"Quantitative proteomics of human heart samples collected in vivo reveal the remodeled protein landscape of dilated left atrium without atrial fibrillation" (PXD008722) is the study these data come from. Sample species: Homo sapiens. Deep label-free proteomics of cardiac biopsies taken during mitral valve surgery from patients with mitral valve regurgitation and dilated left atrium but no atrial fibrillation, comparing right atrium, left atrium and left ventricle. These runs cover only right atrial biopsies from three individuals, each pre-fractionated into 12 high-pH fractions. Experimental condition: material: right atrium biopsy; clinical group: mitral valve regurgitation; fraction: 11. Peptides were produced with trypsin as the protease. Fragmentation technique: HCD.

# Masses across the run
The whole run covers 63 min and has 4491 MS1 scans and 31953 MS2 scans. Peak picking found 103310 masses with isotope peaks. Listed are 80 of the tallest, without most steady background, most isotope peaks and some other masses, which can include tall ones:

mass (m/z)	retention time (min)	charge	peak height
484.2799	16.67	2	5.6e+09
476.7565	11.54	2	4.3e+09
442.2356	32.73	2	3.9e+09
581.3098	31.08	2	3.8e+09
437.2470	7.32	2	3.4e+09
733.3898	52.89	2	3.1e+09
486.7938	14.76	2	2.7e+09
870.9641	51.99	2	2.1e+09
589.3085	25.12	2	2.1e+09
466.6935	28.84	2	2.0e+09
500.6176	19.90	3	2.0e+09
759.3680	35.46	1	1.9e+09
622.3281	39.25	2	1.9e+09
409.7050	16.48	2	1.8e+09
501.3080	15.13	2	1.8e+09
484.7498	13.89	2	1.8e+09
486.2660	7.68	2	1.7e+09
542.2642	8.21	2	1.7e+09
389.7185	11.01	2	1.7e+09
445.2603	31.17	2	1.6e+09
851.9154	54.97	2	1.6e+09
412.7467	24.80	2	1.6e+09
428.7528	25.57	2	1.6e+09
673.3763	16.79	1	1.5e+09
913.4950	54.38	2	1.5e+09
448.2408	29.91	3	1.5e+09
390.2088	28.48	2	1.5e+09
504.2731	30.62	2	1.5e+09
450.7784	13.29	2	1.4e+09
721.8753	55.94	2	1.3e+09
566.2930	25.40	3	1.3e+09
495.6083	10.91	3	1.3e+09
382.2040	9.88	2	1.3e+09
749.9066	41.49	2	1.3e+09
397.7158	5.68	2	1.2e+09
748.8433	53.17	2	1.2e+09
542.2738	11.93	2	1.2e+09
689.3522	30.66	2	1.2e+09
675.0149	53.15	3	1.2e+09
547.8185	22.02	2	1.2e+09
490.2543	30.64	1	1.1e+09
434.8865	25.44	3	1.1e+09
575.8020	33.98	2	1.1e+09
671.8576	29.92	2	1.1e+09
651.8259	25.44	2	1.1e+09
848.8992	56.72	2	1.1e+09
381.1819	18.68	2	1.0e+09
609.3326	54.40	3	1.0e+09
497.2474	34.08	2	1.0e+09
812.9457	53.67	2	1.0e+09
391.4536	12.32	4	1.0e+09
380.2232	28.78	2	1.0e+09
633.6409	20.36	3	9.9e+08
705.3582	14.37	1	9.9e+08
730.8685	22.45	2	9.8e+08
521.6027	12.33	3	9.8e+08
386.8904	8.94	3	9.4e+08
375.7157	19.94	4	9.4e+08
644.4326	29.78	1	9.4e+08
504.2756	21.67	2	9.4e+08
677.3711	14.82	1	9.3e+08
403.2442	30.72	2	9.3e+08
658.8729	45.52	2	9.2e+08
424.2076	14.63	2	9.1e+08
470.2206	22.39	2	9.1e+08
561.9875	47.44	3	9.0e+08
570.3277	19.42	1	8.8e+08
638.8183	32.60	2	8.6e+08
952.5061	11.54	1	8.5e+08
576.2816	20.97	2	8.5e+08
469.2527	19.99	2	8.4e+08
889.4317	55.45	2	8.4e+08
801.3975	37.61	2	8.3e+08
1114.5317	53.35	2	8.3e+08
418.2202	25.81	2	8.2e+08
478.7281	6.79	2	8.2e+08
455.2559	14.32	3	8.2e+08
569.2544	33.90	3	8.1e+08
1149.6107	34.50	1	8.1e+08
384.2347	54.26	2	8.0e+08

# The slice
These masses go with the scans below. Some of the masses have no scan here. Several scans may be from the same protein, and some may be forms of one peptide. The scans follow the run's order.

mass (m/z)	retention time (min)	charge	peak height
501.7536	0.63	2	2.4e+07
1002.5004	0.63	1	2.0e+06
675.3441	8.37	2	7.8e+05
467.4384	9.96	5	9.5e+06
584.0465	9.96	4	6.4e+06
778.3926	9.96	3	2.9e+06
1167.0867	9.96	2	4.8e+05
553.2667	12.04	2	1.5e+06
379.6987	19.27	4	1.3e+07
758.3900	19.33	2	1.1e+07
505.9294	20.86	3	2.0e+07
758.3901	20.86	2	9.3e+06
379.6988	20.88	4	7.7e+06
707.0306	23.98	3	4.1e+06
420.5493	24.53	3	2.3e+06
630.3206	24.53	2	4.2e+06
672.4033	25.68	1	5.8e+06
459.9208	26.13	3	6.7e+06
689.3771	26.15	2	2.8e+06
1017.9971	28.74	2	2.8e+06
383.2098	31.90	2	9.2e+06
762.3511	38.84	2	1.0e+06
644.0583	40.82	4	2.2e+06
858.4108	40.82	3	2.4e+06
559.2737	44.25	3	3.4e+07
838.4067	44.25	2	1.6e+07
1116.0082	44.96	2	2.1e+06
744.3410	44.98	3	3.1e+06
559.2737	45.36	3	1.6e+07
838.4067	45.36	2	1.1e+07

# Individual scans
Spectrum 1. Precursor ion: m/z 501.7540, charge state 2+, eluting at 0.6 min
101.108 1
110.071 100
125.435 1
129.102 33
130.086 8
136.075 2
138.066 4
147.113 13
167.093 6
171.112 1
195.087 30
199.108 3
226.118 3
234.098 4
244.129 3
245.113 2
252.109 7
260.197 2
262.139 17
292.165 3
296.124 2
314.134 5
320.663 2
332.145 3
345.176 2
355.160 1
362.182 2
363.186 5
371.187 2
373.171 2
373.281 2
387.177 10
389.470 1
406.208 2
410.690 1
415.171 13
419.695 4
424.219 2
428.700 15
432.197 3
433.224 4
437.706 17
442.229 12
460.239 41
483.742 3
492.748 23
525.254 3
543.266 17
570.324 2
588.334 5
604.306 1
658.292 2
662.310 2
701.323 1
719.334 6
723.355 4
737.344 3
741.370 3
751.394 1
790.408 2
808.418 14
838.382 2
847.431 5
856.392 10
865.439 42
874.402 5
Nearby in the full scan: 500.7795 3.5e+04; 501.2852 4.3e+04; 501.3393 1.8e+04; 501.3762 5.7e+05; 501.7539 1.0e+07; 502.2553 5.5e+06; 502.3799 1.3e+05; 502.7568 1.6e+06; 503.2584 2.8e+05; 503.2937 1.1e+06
Fragment matches: imm. K 101.108; imm. H 110.071; y1-H2O 129.102; y1-NH3 130.086; imm. Y 136.075; y1 147.113; a2 167.093; PT-CO internal 171.112; b2 195.087; PT internal 199.108; b3-H2O 234.098; y2-H2O 244.129; y2-NH3 245.113; b3 252.109; y2 262.139; YK internal 292.165; PTD-H2O internal 296.124; PTD internal 314.134; b6^2 320.663; y3-H2O 345.176; b7-H2O^2 362.182; y3 363.186; b7^2 371.187; a4 387.177; GGYK internal 406.208; b4 415.171; b8-H2O^2 419.695; y8-H2O^2 424.219; b8^2 428.700; y8^2 433.224; y4-H2O 442.229; y4 460.239; precursor-H2O^2 492.748; b5-H2O 525.254; b5 543.266; y5-H2O 570.324; y5 588.334; b7-H2O 723.355; b7 741.370; y6 751.394; y7-H2O 790.408; y7 808.418; b8-H2O 838.382; y8-H2O 847.431; b8 856.392; y8 865.439
Candidate peptides:
1. HGGYKPTDK: high

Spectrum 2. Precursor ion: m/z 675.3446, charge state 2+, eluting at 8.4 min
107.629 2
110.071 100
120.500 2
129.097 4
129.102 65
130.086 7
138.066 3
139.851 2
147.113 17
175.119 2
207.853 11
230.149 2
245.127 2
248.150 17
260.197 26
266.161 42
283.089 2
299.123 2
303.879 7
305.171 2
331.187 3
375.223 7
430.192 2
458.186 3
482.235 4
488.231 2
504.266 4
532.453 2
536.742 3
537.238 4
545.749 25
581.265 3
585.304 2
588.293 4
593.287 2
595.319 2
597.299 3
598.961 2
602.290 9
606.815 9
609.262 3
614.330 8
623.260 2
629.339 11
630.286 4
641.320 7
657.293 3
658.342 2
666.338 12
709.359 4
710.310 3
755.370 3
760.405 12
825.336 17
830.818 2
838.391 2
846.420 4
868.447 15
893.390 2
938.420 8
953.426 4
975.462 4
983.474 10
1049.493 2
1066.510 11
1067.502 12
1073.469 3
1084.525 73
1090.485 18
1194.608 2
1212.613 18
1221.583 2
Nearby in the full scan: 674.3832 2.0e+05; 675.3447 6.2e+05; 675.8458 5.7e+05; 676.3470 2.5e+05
Fragment matches: imm. H 110.071; y1-H2O 129.102; y1-NH3 130.086; y1 147.113; KT internal 230.149; b2-H2O 248.150; y2 260.197; b2 266.161; y3 375.223; b4 482.235; b8^2 488.231; y4 504.266; b9-H2O^2 536.742; b9-NH3^2 537.238; b9^2 545.749; b10-H2O^2 593.287; b5 595.319; b10^2 602.290; y10^2 606.815; y5 641.320; precursor-H2O^2 666.338; b6 709.359; y6 755.370; b7 846.420; y7 868.447; b8 975.462; y8 983.474; y9-H2O 1066.510; y9-NH3 1067.502; b9-NH3 1073.469; y9 1084.525; b9 1090.485; y10-H2O 1194.608; y10 1212.613
Candidate peptides:
1. HKTDLNHEN(deam)LK: high

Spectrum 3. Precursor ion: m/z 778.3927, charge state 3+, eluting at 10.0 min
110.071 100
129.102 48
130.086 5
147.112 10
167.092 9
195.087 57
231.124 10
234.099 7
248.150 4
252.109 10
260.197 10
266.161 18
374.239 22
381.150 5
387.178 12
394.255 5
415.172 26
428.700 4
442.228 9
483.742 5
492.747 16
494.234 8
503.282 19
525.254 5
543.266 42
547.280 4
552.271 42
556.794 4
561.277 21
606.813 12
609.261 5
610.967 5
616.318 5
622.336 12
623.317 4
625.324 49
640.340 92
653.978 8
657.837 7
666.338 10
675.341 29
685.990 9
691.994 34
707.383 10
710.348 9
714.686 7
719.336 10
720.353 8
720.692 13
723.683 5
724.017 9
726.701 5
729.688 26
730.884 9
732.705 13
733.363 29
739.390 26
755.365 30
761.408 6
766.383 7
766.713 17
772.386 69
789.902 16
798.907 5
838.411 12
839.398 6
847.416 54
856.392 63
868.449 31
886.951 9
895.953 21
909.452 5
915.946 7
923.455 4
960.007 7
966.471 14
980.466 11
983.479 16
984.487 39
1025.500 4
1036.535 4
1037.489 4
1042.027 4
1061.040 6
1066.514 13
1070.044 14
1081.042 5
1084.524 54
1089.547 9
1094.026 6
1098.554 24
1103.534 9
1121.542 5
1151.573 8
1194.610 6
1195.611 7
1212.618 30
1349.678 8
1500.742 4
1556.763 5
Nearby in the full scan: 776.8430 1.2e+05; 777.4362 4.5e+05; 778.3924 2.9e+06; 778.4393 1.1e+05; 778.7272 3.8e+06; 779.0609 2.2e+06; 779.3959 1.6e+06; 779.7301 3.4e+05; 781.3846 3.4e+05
Against scan 2, this peptide measures about 983.48 Da heavier. The peaks in common include that scan's y1, y2, y6, y7, y8, y9, y10 and y10^2. Shifted by that mass, divided by the ion's charge: that scan's b9^2 to 1037.489 (b18^2 here), b10^2 to 1094.026 (b19^2 here).
Fragment matches: imm. H 110.071; y1-H2O 129.102; y1-NH3 130.086; y1 147.112; a2 167.092; b2 195.087; b3-H2O 234.099; b3 252.109; y2 260.197; KH internal 266.161; y3 374.239; HEN internal 381.150; a4 387.178; KHK internal 394.255; b4 415.172; b8^2 428.700; KPTD internal 442.228; b9-H2O^2 483.742; b9^2 492.747; HENL internal 494.234; y4 503.282; b5-H2O 525.254; b5 543.266; b10-H2O^2 552.271; b10^2 561.277; y10^2 606.813; b11-H2O^2 616.318; y5-NH3 623.317; b11^2 625.324; y5 640.340; y11-H2O^2 666.338; y11^2 675.341; PTDKHK internal 707.383; y19^3 732.705; b13^2 733.363; y12^2 739.390; y6 755.365; precursor-H2O^3 772.386; b14^2 789.902; b15-H2O^2 838.411; b15^2 847.416; b8 856.392; y7 868.449; y15-H2O^2 886.951; y15^2 895.953; b16^2 915.946; y16^2 960.007; b9-H2O 966.471; b17^2 980.466; y8 983.479; b9 984.487; b18^2 1037.489; y18-H2O^2 1061.040; y9-H2O 1066.514; y18^2 1070.044; y9 1084.524; y19-H2O^2 1089.547; b19^2 1094.026; y19^2 1098.554; b10-H2O 1103.534; b10 1121.542; y10-H2O 1194.610; y10-H2O 13C 1195.611; y10 1212.618; y11 1349.678
Candidate peptides:
1. HGGYKPTDKHKTDLN(deam)HENLK: high

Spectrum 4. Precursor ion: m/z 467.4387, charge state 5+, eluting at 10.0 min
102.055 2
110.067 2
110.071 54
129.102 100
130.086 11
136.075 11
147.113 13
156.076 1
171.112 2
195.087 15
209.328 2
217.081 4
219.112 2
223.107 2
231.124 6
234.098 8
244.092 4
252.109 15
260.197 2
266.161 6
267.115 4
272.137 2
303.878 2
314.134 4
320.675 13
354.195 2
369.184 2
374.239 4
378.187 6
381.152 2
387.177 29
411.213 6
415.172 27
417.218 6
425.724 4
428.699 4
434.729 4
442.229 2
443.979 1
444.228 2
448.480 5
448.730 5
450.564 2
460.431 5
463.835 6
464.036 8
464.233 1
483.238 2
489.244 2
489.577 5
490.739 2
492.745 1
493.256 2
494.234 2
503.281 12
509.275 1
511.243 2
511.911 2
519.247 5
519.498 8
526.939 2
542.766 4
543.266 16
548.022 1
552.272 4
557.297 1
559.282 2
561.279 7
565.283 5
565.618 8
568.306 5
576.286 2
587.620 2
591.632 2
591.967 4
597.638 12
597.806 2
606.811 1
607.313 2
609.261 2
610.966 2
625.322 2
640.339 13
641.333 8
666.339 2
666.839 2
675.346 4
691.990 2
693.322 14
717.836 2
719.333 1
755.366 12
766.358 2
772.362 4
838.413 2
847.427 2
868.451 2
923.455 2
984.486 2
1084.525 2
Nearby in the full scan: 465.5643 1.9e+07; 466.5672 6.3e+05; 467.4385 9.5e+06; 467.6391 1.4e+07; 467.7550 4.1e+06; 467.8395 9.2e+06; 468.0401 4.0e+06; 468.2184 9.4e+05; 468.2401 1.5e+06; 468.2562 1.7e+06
The same neutral mass as scan 3, at another charge and at about the same time. Shared peaks include scan 3's y3, y4, y5, y6, y7, y9, y10^2 and y11^2.
Fragment matches: imm. E 102.055; imm. H 110.071; y1-H2O 129.102; y1-NH3 130.086; imm. Y 136.075; y1 147.113; b2 195.087; TD internal 217.081; b3-H2O 234.098; EN internal 244.092; b3 252.109; y2 260.197; KH internal 266.161; b5^2 272.137; PTD internal 314.134; y5^2 320.675; y6-H2O^2 369.184; y3 374.239; y6^2 378.187; HEN internal 381.152; a4 387.177; b4 415.172; b11^3 417.218; y7-H2O^2 425.724; b8^2 428.699; y7^2 434.729; KPTD internal 442.229; y11^3 450.564; precursor-H2O^5 463.835; precursor-NH3^5 464.036; precursor-NH3^5 13C 464.233; y8-H2O^2 483.238; b13^3 489.244; b9^2 492.745; HENL internal 494.234; y4 503.281; b14^3 526.939; y9^2 542.766; b5 543.266; b10-H2O^2 552.272; b10^2 561.279; b15^3 565.283; b15^3 13C 565.618; y15^3 597.638; y10-H2O^2 597.806; y10^2 606.811; y10^2 13C 607.313; b16^3 610.966; b11^2 625.322; y5 640.339; y11-H2O^2 666.339; b12-H2O^2 666.839; y11^2 675.346; b18^3 691.990; y6 755.366; b15-H2O^2 838.413; y7 868.451; b9 984.486; y9 1084.525
Candidate peptides:
1. HGGYKPTDKHKTDLN(deam)HENLK: high

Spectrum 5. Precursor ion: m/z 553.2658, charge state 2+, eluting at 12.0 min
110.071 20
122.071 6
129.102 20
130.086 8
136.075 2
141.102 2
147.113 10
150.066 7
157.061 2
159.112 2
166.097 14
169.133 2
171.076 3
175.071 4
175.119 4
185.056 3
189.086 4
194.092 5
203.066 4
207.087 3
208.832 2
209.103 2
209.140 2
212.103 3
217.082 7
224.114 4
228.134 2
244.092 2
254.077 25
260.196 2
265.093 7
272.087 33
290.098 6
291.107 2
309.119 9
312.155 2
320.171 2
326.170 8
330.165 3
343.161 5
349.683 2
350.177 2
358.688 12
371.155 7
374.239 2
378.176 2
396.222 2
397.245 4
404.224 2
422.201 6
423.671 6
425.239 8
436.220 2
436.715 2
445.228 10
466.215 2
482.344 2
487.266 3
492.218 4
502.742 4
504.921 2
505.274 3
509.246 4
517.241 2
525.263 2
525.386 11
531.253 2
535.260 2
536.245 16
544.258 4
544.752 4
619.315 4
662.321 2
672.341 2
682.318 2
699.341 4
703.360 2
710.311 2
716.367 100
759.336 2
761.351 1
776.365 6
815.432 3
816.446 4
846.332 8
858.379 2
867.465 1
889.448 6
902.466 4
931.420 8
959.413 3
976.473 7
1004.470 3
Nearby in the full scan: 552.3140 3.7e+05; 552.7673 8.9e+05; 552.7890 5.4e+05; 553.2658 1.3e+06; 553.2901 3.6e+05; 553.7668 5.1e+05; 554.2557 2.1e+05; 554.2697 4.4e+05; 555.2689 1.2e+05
Against scan 2, the neutral mass is about 244.16 Da lighter. Recurring here: scan 2's y1 and y2. Shifted by that mass, divided by the ion's charge: that scan's b9 to 846.332 (b7 here), b9^2 to 423.671 (b7^2 here).
Fragment matches: imm. H 110.071; y1-H2O 129.102; y1-NH3 130.086; y1 147.113; a2 189.086; b2 217.082; y2 260.196; b3-H2O 312.155; b3 330.165; DLN internal 343.161; y3 374.239; b7^2 423.671; y7-H2O^2 436.220; y7-NH3^2 436.715; y7^2 445.228; y8^2 502.742; y4 525.263; precursor-H2O^2 544.258; precursor-NH3^2 544.752; y5 662.321; y6-NH3 759.336; y6 776.365; b7 846.332; y7 889.448; a8 931.420; b8 959.413; y8 1004.470
Candidate peptides:
1. TDLNHENLK + a sodium ion in place of a proton (+21.982 Da) (site open): fairly high

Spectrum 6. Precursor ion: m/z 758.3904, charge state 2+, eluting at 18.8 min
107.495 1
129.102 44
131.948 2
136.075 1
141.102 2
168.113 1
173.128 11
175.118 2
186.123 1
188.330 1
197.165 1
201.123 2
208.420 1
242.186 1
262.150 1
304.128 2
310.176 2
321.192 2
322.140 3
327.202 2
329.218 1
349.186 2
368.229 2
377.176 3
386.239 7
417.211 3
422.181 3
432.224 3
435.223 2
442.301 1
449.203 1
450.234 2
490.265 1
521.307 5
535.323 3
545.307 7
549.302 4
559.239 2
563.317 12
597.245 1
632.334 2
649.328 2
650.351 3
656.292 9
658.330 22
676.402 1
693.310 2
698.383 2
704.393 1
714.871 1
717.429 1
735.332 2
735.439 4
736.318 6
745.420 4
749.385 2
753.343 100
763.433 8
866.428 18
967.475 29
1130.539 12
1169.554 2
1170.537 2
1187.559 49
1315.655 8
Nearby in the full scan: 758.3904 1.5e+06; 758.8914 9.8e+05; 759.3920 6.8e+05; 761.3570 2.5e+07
Fragment matches: imm. Y 136.075; a2 173.128; y1 175.118; KG internal 186.123; b2 201.123; IK internal 242.186; y2 262.150; GYT-H2O internal 304.128; GYT internal 322.140; b3 329.218; KGY internal 349.186; b4-H2O 368.229; y6^2 377.176; b4 386.239; y3 422.181; GYTL internal 435.223; KGYT internal 450.234; a5 521.307; b5 549.302; y4 559.239; b6-H2O 632.334; y11-H2O^2 649.328; b6 650.351; y5 656.292; y11^2 658.330; y12^2 714.871; y6-H2O 735.332; a7 735.439; y6-NH3 736.318; b7-H2O 745.420; precursor-H2O^2 749.385; y6 753.343; b7 763.433; y7 866.428; y8 967.475; y9 1130.539; y10-H2O 1169.554; y10-NH3 1170.537; y10 1187.559; y11 1315.655
Candidate peptides:
1. SIKGYTLPPHC(cam)SR: high

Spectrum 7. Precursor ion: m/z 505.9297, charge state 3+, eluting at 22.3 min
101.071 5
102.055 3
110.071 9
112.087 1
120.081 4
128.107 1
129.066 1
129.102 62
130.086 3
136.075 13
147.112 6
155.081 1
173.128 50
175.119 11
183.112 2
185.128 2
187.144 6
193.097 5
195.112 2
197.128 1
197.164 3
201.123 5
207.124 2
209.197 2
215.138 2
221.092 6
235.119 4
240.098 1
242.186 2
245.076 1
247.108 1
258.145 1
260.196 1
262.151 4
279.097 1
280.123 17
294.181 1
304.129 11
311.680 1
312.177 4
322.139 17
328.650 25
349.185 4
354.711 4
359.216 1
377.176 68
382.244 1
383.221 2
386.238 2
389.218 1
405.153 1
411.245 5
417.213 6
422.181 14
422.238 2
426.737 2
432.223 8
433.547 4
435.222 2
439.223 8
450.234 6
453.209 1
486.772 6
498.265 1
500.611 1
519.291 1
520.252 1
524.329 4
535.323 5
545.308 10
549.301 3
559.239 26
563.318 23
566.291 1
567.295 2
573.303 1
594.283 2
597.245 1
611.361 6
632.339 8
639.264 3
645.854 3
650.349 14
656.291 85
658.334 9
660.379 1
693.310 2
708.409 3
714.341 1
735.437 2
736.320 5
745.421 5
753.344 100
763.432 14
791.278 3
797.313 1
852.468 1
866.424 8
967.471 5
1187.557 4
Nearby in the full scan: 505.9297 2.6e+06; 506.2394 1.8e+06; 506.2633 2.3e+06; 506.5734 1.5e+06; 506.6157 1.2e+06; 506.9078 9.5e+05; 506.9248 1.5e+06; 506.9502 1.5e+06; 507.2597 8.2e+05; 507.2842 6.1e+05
Same neutral mass as scan 6, at another charge, but 3 min later. The peaks in common include scan 6's y4, y5, y6, y6^2, y7, y8, y10 and y11^2.
Fragment matches: imm. H 110.071; imm. R-NH3 112.087; imm. Y 136.075; a2 173.128; y1 175.119; b2-H2O 183.112; TL-CO internal 187.144; GY-CO internal 193.097; PP internal 195.112; TL-H2O internal 197.128; b2 201.123; PH-CO internal 207.124; TL internal 215.138; GY internal 221.092; PH internal 235.119; IK internal 242.186; y2 262.151; y4^2 280.123; GYT-H2O internal 304.129; GYT internal 322.139; y5^2 328.650; KGY internal 349.185; y6^2 377.176; b4 386.238; y3-NH3 405.153; y3 422.181; GYTL internal 435.222; y11^3 439.223; KGYT internal 450.234; b5 549.301; y4 559.239; y10^2 594.283; b6-H2O 632.339; y5-NH3 639.264; b6 650.349; y5 656.291; y11^2 658.334; a7 735.437; y6-NH3 736.320; b7-H2O 745.421; y6 753.344; b7 763.432; y7 866.424; y8 967.471; y10 1187.557
Candidate peptides:
1. SIKGYTLPPHC(cam)SR: high

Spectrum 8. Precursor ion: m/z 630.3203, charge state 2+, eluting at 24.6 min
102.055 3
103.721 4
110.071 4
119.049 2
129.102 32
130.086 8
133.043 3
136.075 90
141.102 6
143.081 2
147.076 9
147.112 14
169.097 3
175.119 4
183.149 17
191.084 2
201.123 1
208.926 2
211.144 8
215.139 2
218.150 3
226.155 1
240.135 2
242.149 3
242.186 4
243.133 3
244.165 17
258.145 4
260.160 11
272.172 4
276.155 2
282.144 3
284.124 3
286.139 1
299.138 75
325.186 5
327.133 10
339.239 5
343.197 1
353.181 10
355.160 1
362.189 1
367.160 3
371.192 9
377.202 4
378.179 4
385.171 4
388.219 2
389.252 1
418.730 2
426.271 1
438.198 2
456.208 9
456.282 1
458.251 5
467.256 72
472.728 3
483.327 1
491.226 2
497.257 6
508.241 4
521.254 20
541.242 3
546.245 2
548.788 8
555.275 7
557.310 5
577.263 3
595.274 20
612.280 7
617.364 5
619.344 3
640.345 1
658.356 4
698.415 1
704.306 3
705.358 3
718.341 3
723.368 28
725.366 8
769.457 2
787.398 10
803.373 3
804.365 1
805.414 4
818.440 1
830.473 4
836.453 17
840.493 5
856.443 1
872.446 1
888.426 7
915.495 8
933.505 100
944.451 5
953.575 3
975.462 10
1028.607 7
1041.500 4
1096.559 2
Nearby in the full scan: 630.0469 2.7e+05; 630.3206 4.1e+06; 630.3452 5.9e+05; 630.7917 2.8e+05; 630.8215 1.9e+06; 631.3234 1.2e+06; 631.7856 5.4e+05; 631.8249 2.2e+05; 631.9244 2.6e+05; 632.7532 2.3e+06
Fragment matches: imm. E 102.055; y1-H2O 129.102; y1-NH3 130.086; imm. Y 136.075; y1 147.112; PL-CO internal 183.149; PL internal 211.144; LK internal 242.186; y2-H2O 258.145; y2 276.155; a2 299.138; b2 327.133; PLK internal 339.239; y6-H2O^2 353.181; y6^2 362.189; y3 377.202; y7^2 418.730; PLKS internal 426.271; y8-H2O^2 458.251; y8^2 467.256; y4 508.241; y9^2 548.788; PLKSM internal 557.310; y5-H2O 577.263; y5 595.274; PLKSMT internal 658.356; y6-H2O 705.358; y6 723.368; y7-H2O 818.440; y7 836.453; y8-H2O 915.495; y8 933.505; y9 1096.559
Candidate peptides:
1. YYPLKSMTEK: high

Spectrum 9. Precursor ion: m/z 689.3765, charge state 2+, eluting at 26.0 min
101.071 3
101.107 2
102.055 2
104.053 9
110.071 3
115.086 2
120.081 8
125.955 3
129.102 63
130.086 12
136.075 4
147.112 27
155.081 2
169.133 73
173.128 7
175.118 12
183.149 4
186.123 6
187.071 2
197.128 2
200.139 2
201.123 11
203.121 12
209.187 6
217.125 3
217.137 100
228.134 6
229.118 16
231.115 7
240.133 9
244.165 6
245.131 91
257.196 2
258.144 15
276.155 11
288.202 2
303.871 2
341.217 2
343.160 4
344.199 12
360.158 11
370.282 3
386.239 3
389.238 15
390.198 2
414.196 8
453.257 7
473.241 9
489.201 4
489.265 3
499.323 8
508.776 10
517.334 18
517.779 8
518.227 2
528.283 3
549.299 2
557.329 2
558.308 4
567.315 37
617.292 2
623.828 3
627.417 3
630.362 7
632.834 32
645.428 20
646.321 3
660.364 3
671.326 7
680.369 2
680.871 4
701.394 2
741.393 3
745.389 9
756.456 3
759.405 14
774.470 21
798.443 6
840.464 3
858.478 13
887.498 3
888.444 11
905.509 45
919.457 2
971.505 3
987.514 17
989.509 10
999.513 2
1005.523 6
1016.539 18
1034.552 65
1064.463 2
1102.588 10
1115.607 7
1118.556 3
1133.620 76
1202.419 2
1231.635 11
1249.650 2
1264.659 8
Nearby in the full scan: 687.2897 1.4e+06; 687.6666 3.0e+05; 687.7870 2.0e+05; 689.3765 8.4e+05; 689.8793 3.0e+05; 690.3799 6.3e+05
Fragment matches: imm. K 101.107; imm. E 102.055; imm. M 104.053; y1-H2O 129.102; y1-NH3 130.086; y1 147.112; VE-CO internal 201.123; MV-CO internal 203.121; a2 217.137; VE internal 229.118; MV internal 231.115; b2 245.131; KK internal 257.196; y2-H2O 258.144; y2 276.155; b3 344.199; MVE internal 360.158; KKL internal 370.282; EKK internal 386.239; y3 389.238; y7^2 453.257; b4 473.241; VEME internal 489.201; y4-H2O 499.323; y8-H2O^2 508.776; y4 517.334; y8^2 517.779; EMEK internal 518.227; y9-H2O^2 558.308; y9^2 567.315; y10-H2O^2 623.828; y5-H2O 627.417; y10^2 632.834; y5 645.428; precursor-H2O^2 680.369; precursor-H2O^2 13C 680.871; y6-H2O 756.456; y6 774.470; y7-H2O 887.498; y7 905.509; b8-H2O 971.505; b8 989.509; y8-H2O 1016.539; y8 1034.552; b9 1102.588; y9-H2O 1115.607; y9 1133.620; b10 1231.635; y10 1264.659
Candidate peptides:
1. LMVEMEKKLEK: high

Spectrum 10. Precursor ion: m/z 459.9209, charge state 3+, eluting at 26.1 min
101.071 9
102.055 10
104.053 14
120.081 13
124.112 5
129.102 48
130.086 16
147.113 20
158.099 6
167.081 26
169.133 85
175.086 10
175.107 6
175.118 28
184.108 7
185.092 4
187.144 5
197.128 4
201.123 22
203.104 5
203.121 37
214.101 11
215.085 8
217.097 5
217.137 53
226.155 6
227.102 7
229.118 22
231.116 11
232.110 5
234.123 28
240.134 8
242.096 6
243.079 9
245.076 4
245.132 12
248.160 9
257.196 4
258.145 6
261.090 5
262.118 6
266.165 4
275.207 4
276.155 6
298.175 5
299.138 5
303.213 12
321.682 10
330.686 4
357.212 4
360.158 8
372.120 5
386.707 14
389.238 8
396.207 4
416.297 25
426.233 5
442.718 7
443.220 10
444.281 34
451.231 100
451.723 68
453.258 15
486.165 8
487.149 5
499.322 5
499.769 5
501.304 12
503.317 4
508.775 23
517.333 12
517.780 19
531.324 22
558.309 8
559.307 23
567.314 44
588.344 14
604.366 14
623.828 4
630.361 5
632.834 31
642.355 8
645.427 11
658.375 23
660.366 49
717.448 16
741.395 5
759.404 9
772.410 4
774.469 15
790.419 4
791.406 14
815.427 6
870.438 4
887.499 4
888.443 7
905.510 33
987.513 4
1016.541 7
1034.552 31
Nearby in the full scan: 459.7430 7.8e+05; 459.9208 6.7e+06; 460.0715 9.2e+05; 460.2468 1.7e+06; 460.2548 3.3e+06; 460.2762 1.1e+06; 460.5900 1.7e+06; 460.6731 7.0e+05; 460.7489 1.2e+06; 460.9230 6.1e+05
Same neutral mass as scan 9, at another charge and at about the same time. Shared peaks include scan 9's y5, y6, y7, y7^2, y8, y8^2, y9^2 and y10^2.
Fragment matches: imm. E 102.055; imm. M 104.053; y1-H2O 129.102; y1-NH3 130.086; y1 147.113; a2 217.137; b2 245.132; y2-H2O 258.145; y2 276.155; MVE internal 360.158; y3 389.238; y7^2 453.258; y4-H2O 499.322; y8-H2O^2 508.775; y4 517.333; y8^2 517.780; y9-H2O^2 558.309; y9^2 567.314; y10-H2O^2 623.828; y10^2 632.834; y5 645.427; y6 774.469; y7-H2O 887.499; y7 905.510; y8-H2O 1016.541; y8 1034.552
Candidate peptides:
1. LMVEMEKKLEK: high

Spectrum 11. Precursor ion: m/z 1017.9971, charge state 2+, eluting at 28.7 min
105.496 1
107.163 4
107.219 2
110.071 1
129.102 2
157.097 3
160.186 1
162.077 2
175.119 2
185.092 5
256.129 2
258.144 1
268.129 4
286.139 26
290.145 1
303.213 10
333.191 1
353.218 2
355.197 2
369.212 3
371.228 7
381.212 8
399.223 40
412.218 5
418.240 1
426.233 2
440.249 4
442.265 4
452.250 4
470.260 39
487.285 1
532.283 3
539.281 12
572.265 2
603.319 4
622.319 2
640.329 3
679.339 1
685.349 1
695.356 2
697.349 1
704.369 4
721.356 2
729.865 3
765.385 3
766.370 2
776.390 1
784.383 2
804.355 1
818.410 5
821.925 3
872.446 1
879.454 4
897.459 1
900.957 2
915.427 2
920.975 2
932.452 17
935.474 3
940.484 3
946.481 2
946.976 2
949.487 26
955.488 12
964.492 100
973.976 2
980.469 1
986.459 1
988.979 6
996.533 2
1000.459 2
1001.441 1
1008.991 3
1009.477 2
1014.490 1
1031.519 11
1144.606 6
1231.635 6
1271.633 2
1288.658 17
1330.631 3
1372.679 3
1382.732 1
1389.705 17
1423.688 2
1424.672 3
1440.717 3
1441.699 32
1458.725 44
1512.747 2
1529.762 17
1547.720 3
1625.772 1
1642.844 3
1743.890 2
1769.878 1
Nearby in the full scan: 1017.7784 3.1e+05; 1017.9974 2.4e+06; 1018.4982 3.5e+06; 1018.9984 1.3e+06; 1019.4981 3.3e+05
Fragment matches: no assignments
Candidate peptides: no reliable match

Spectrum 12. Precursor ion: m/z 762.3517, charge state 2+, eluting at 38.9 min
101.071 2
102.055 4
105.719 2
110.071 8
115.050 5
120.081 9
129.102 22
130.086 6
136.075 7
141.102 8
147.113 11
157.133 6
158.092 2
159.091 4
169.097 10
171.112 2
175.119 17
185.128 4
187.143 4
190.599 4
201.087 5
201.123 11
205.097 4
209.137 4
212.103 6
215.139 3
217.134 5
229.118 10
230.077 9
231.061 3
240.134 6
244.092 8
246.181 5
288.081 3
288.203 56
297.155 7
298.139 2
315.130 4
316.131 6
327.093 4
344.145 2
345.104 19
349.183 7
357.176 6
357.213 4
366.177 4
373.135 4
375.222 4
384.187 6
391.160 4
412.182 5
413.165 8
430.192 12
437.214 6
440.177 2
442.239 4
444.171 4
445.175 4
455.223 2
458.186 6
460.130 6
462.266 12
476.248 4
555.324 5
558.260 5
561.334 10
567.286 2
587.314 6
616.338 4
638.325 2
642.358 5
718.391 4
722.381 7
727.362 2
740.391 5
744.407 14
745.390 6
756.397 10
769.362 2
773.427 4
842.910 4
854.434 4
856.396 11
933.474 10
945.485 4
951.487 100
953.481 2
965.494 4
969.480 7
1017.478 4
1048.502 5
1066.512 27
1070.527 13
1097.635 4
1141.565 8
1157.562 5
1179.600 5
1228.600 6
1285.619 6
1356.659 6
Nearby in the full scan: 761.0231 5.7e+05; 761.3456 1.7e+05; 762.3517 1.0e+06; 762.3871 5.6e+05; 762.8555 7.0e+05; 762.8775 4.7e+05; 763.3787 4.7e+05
Fragment matches: no assignments
Candidate peptides: no confident match

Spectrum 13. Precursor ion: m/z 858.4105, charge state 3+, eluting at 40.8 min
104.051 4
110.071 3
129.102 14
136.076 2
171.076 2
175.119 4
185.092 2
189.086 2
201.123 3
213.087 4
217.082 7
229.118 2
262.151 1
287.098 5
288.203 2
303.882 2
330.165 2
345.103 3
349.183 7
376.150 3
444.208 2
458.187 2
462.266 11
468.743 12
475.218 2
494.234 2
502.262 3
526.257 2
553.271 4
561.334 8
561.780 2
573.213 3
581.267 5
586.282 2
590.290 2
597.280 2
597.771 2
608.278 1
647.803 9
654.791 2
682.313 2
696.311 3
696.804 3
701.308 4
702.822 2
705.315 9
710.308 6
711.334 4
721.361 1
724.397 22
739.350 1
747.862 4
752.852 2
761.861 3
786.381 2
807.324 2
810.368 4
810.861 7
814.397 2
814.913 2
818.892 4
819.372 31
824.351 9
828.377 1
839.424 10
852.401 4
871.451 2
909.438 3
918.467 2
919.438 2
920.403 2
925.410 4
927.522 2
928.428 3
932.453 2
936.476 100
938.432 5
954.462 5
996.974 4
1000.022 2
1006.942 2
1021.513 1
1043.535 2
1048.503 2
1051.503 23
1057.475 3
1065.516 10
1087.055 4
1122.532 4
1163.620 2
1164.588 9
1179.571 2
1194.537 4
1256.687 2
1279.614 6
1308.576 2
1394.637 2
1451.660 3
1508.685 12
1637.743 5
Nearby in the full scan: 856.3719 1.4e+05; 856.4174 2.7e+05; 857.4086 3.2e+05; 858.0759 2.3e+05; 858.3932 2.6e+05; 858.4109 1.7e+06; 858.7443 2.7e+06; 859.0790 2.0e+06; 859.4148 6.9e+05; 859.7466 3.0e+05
Fragment matches: imm. H 110.071; imm. Y 136.076; y1 175.119; DP-CO internal 185.092; a2 189.086; LS internal 201.123; DP internal 213.087; b2 217.082; DL internal 229.118; y2 262.151; b3 330.165; GGDD internal 345.103; y3 349.183; PN(deam)Y internal 376.150; b4 444.208; y4 462.266; y8^2 468.743; PN(deam)YV internal 475.218; LNHE internal 494.234; y9^2 526.257; b10-NH3^2 553.271; y5 561.334; b10^2 561.780; b5 581.267; b11^2 590.290; b12^2 647.803; a6 682.313; b13-H2O^2 696.311; b13-NH3^2 696.804; b13^2 705.315; b6 710.308; y6 724.397; b14-H2O^2 752.852; b14^2 761.861; y21^3 786.381; b7-NH3 807.324; b15-H2O^2 810.368; b15-NH3^2 810.861; y15^2 818.892; b15^2 819.372; b7 824.351; y7 839.424; precursor-H2O^3 852.401; y8-H2O 918.467; b8-NH3 920.403; b17^2 925.410; y17^2 932.453; y8 936.476; y18^2 996.974; b18^2 1006.942; b9-NH3 1048.503; y9 1051.503; y10 1164.588; b11 1179.571; y11 1279.614; y12 1394.637; y13 1451.660; y14 1508.685; b15 1637.743
Candidate peptides:
1. TDLNHENLKGGDDLDPN(deam)YVLSSR: high

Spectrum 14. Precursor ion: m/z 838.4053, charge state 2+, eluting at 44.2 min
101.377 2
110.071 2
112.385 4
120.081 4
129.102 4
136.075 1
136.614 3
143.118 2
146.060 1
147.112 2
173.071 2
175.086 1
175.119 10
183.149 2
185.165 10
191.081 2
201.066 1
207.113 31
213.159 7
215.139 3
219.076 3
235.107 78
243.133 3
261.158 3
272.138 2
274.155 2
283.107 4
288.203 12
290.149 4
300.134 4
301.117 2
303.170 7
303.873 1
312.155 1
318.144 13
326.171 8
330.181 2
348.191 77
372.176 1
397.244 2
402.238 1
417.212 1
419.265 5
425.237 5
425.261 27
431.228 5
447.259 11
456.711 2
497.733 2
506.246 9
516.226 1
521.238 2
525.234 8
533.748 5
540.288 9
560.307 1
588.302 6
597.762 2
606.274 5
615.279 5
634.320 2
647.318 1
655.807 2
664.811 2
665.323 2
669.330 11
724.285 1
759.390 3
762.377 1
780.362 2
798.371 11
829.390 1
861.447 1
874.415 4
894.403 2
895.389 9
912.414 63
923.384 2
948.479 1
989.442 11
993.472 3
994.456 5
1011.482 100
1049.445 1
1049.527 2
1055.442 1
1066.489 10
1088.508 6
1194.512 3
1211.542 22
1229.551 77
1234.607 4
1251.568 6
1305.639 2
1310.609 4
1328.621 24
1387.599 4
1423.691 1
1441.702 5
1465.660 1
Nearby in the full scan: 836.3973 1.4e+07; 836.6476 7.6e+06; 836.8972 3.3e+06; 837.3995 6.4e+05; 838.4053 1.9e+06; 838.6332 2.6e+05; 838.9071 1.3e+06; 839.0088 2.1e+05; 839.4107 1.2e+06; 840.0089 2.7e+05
Fragment matches: imm. H 110.071; imm. F 120.081; y1 175.119; LV-CO internal 185.165; a2 207.113; LV internal 213.159; b2 235.107; FL internal 261.158; y2 288.203; VW(diox)-CO internal 290.149; VW(diox) internal 318.144; b3-H2O 330.181; b3 348.191; VW(diox)V internal 417.212; a4 419.265; y3 425.261; LVW(diox) internal 431.228; b4 447.259; y7^2 456.711; y8-NH3^2 497.733; y8^2 506.246; y4 540.288; y9-H2O^2 606.274; y9^2 615.279; b5-H2O 647.318; y10-H2O^2 655.807; y10^2 664.811; b5 665.323; y5 669.330; y6-H2O 780.362; y6 798.371; y7-H2O 894.403; y7-NH3 895.389; y7 912.414; y8-H2O 993.472; y8-NH3 994.456; y8 1011.482; y9-H2O 1211.542; y9 1229.551; y10-H2O 1310.609; y10 1328.621; y11-H2O 1423.691; y11 1441.702
Candidate peptides:
1. SFLVW(diox)VNEEDHLR: fairly high

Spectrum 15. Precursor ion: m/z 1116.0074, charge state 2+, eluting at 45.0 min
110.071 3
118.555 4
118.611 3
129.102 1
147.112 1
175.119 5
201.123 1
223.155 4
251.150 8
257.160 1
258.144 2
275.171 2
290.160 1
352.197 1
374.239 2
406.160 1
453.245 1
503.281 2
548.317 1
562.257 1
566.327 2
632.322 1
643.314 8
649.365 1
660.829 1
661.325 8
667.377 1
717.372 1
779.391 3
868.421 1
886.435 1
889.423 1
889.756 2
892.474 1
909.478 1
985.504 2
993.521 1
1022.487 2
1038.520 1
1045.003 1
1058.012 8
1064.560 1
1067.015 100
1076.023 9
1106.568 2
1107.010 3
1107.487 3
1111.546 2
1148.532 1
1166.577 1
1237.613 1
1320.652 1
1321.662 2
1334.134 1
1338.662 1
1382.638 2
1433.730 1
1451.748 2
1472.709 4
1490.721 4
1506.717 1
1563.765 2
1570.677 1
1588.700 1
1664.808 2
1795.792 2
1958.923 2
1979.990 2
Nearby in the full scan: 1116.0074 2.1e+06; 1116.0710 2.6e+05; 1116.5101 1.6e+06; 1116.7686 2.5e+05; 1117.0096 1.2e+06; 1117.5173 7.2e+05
Fragment matches: y1 175.119; y5 562.257; b7 643.314; y6 661.325; b10-H2O 868.421; b10 886.435; b11 985.504; y9 1022.487; precursor-H3PO4^2 1067.015; precursor-H2O^2 1107.010; precursor-NH3^2 1107.487; b13-H3PO4 1111.546; y11-H3PO4 1148.532; b16-H3PO4 1472.709; y15-H3PO4 1490.721; b16 1570.677; y15 1588.700; b21-H3PO4 1958.923
Candidate peptides:
1. RGTGGVDTAAVGS(ph)VFDVSNADR: fairly high

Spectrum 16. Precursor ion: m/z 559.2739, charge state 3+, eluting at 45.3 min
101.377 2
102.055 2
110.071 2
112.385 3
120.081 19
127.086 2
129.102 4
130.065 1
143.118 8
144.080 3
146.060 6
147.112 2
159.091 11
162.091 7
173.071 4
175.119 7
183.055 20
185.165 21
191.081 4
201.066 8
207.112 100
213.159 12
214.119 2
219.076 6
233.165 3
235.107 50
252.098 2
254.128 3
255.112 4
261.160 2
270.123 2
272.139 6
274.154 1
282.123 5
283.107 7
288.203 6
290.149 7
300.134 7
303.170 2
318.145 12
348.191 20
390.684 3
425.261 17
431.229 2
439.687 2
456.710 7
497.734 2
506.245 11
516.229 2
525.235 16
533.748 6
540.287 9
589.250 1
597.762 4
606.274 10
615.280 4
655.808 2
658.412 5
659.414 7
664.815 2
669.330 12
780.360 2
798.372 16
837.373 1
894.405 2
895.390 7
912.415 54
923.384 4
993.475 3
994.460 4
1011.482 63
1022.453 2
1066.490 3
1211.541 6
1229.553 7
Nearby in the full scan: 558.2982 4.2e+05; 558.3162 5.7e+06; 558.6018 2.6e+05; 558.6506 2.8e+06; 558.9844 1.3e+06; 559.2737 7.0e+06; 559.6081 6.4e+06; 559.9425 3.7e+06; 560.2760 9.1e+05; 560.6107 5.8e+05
Same neutral mass as scan 14, in a different charge state. The peaks in common include that scan's y6, y7, y7^2, y8, y8^2, y9, y9^2 and y10^2.
Fragment matches: imm. E 102.055; imm. H 110.071; imm. F 120.081; imm. W 159.091; y1 175.119; LV-CO internal 185.165; a2 207.112; LV internal 213.159; VN internal 214.119; FL-CO internal 233.165; b2 235.107; FL internal 261.160; y2 288.203; VW(diox)-CO internal 290.149; VW(diox) internal 318.145; b3 348.191; y6-H2O^2 390.684; y3 425.261; LVW(diox) internal 431.229; y7^2 456.710; y8-NH3^2 497.734; y8^2 506.245; y4 540.287; y9-H2O^2 606.274; y9^2 615.280; y10-H2O^2 655.808; y10^2 664.815; y5 669.330; y6-H2O 780.360; y6 798.372; y7-H2O 894.405; y7-NH3 895.390; y7 912.415; y8-H2O 993.475; y8-NH3 994.460; y8 1011.482; y9-H2O 1211.541; y9 1229.553
Candidate peptides:
1. SFLVW(diox)VNEEDHLR: fairly high

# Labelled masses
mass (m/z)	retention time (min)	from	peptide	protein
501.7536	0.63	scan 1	HGGYKPTDK	CKM
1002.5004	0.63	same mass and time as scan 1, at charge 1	HGGYKPTDK	CKM
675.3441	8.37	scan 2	HKTDLNHEN(deam)LK	CKM
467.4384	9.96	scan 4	HGGYKPTDKHKTDLN(deam)HENLK	CKM
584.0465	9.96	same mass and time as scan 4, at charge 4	HGGYKPTDKHKTDLN(deam)HENLK	CKM
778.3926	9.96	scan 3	HGGYKPTDKHKTDLN(deam)HENLK	CKM
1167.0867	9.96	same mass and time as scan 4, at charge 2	HGGYKPTDKHKTDLN(deam)HENLK	CKM
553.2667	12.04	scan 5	TDLNHENLK and a sodium ion in place of a proton (+21.982 Da), position not fixed by the fragments	CKM
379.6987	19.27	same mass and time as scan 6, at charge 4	SIKGYTLPPHC(cam)SR	CKM
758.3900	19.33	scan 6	SIKGYTLPPHC(cam)SR	CKM
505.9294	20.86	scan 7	SIKGYTLPPHC(cam)SR	CKM
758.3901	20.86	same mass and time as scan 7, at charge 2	SIKGYTLPPHC(cam)SR	CKM
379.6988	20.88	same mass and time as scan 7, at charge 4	SIKGYTLPPHC(cam)SR	CKM
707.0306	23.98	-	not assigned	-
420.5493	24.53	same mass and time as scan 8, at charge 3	YYPLKSMTEK	CKM
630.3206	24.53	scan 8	YYPLKSMTEK	CKM
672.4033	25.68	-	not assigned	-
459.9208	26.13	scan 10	LMVEMEKKLEK	CKM
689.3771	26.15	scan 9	LMVEMEKKLEK	CKM
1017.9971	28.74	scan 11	not assigned	-
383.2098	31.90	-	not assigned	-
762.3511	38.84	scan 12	not assigned	-
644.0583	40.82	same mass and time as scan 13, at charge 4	TDLNHENLKGGDDLDPN(deam)YVLSSR	CKM
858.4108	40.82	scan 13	TDLNHENLKGGDDLDPN(deam)YVLSSR	CKM
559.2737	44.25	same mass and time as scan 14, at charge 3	SFLVW(diox)VNEEDHLR	CKM
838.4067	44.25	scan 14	SFLVW(diox)VNEEDHLR	CKM
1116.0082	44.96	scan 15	RGTGGVDTAAVGS(ph)VFDVSNADR	CKM
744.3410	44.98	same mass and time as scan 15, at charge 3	RGTGGVDTAAVGS(ph)VFDVSNADR	CKM
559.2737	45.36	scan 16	SFLVW(diox)VNEEDHLR	CKM
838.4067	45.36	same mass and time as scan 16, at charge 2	SFLVW(diox)VNEEDHLR	CKM

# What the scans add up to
- Scans 1, 2, 3, 4, 5, 6, 7, 8, 9, 10, 13, 14, 15 and 16: 10 peptides of Creatine kinase M-type (CKM, P06732). These scans cover residues 97-130, 136-148, 173-182, 224-236, 320-341 and 359-369 of its 381 residues.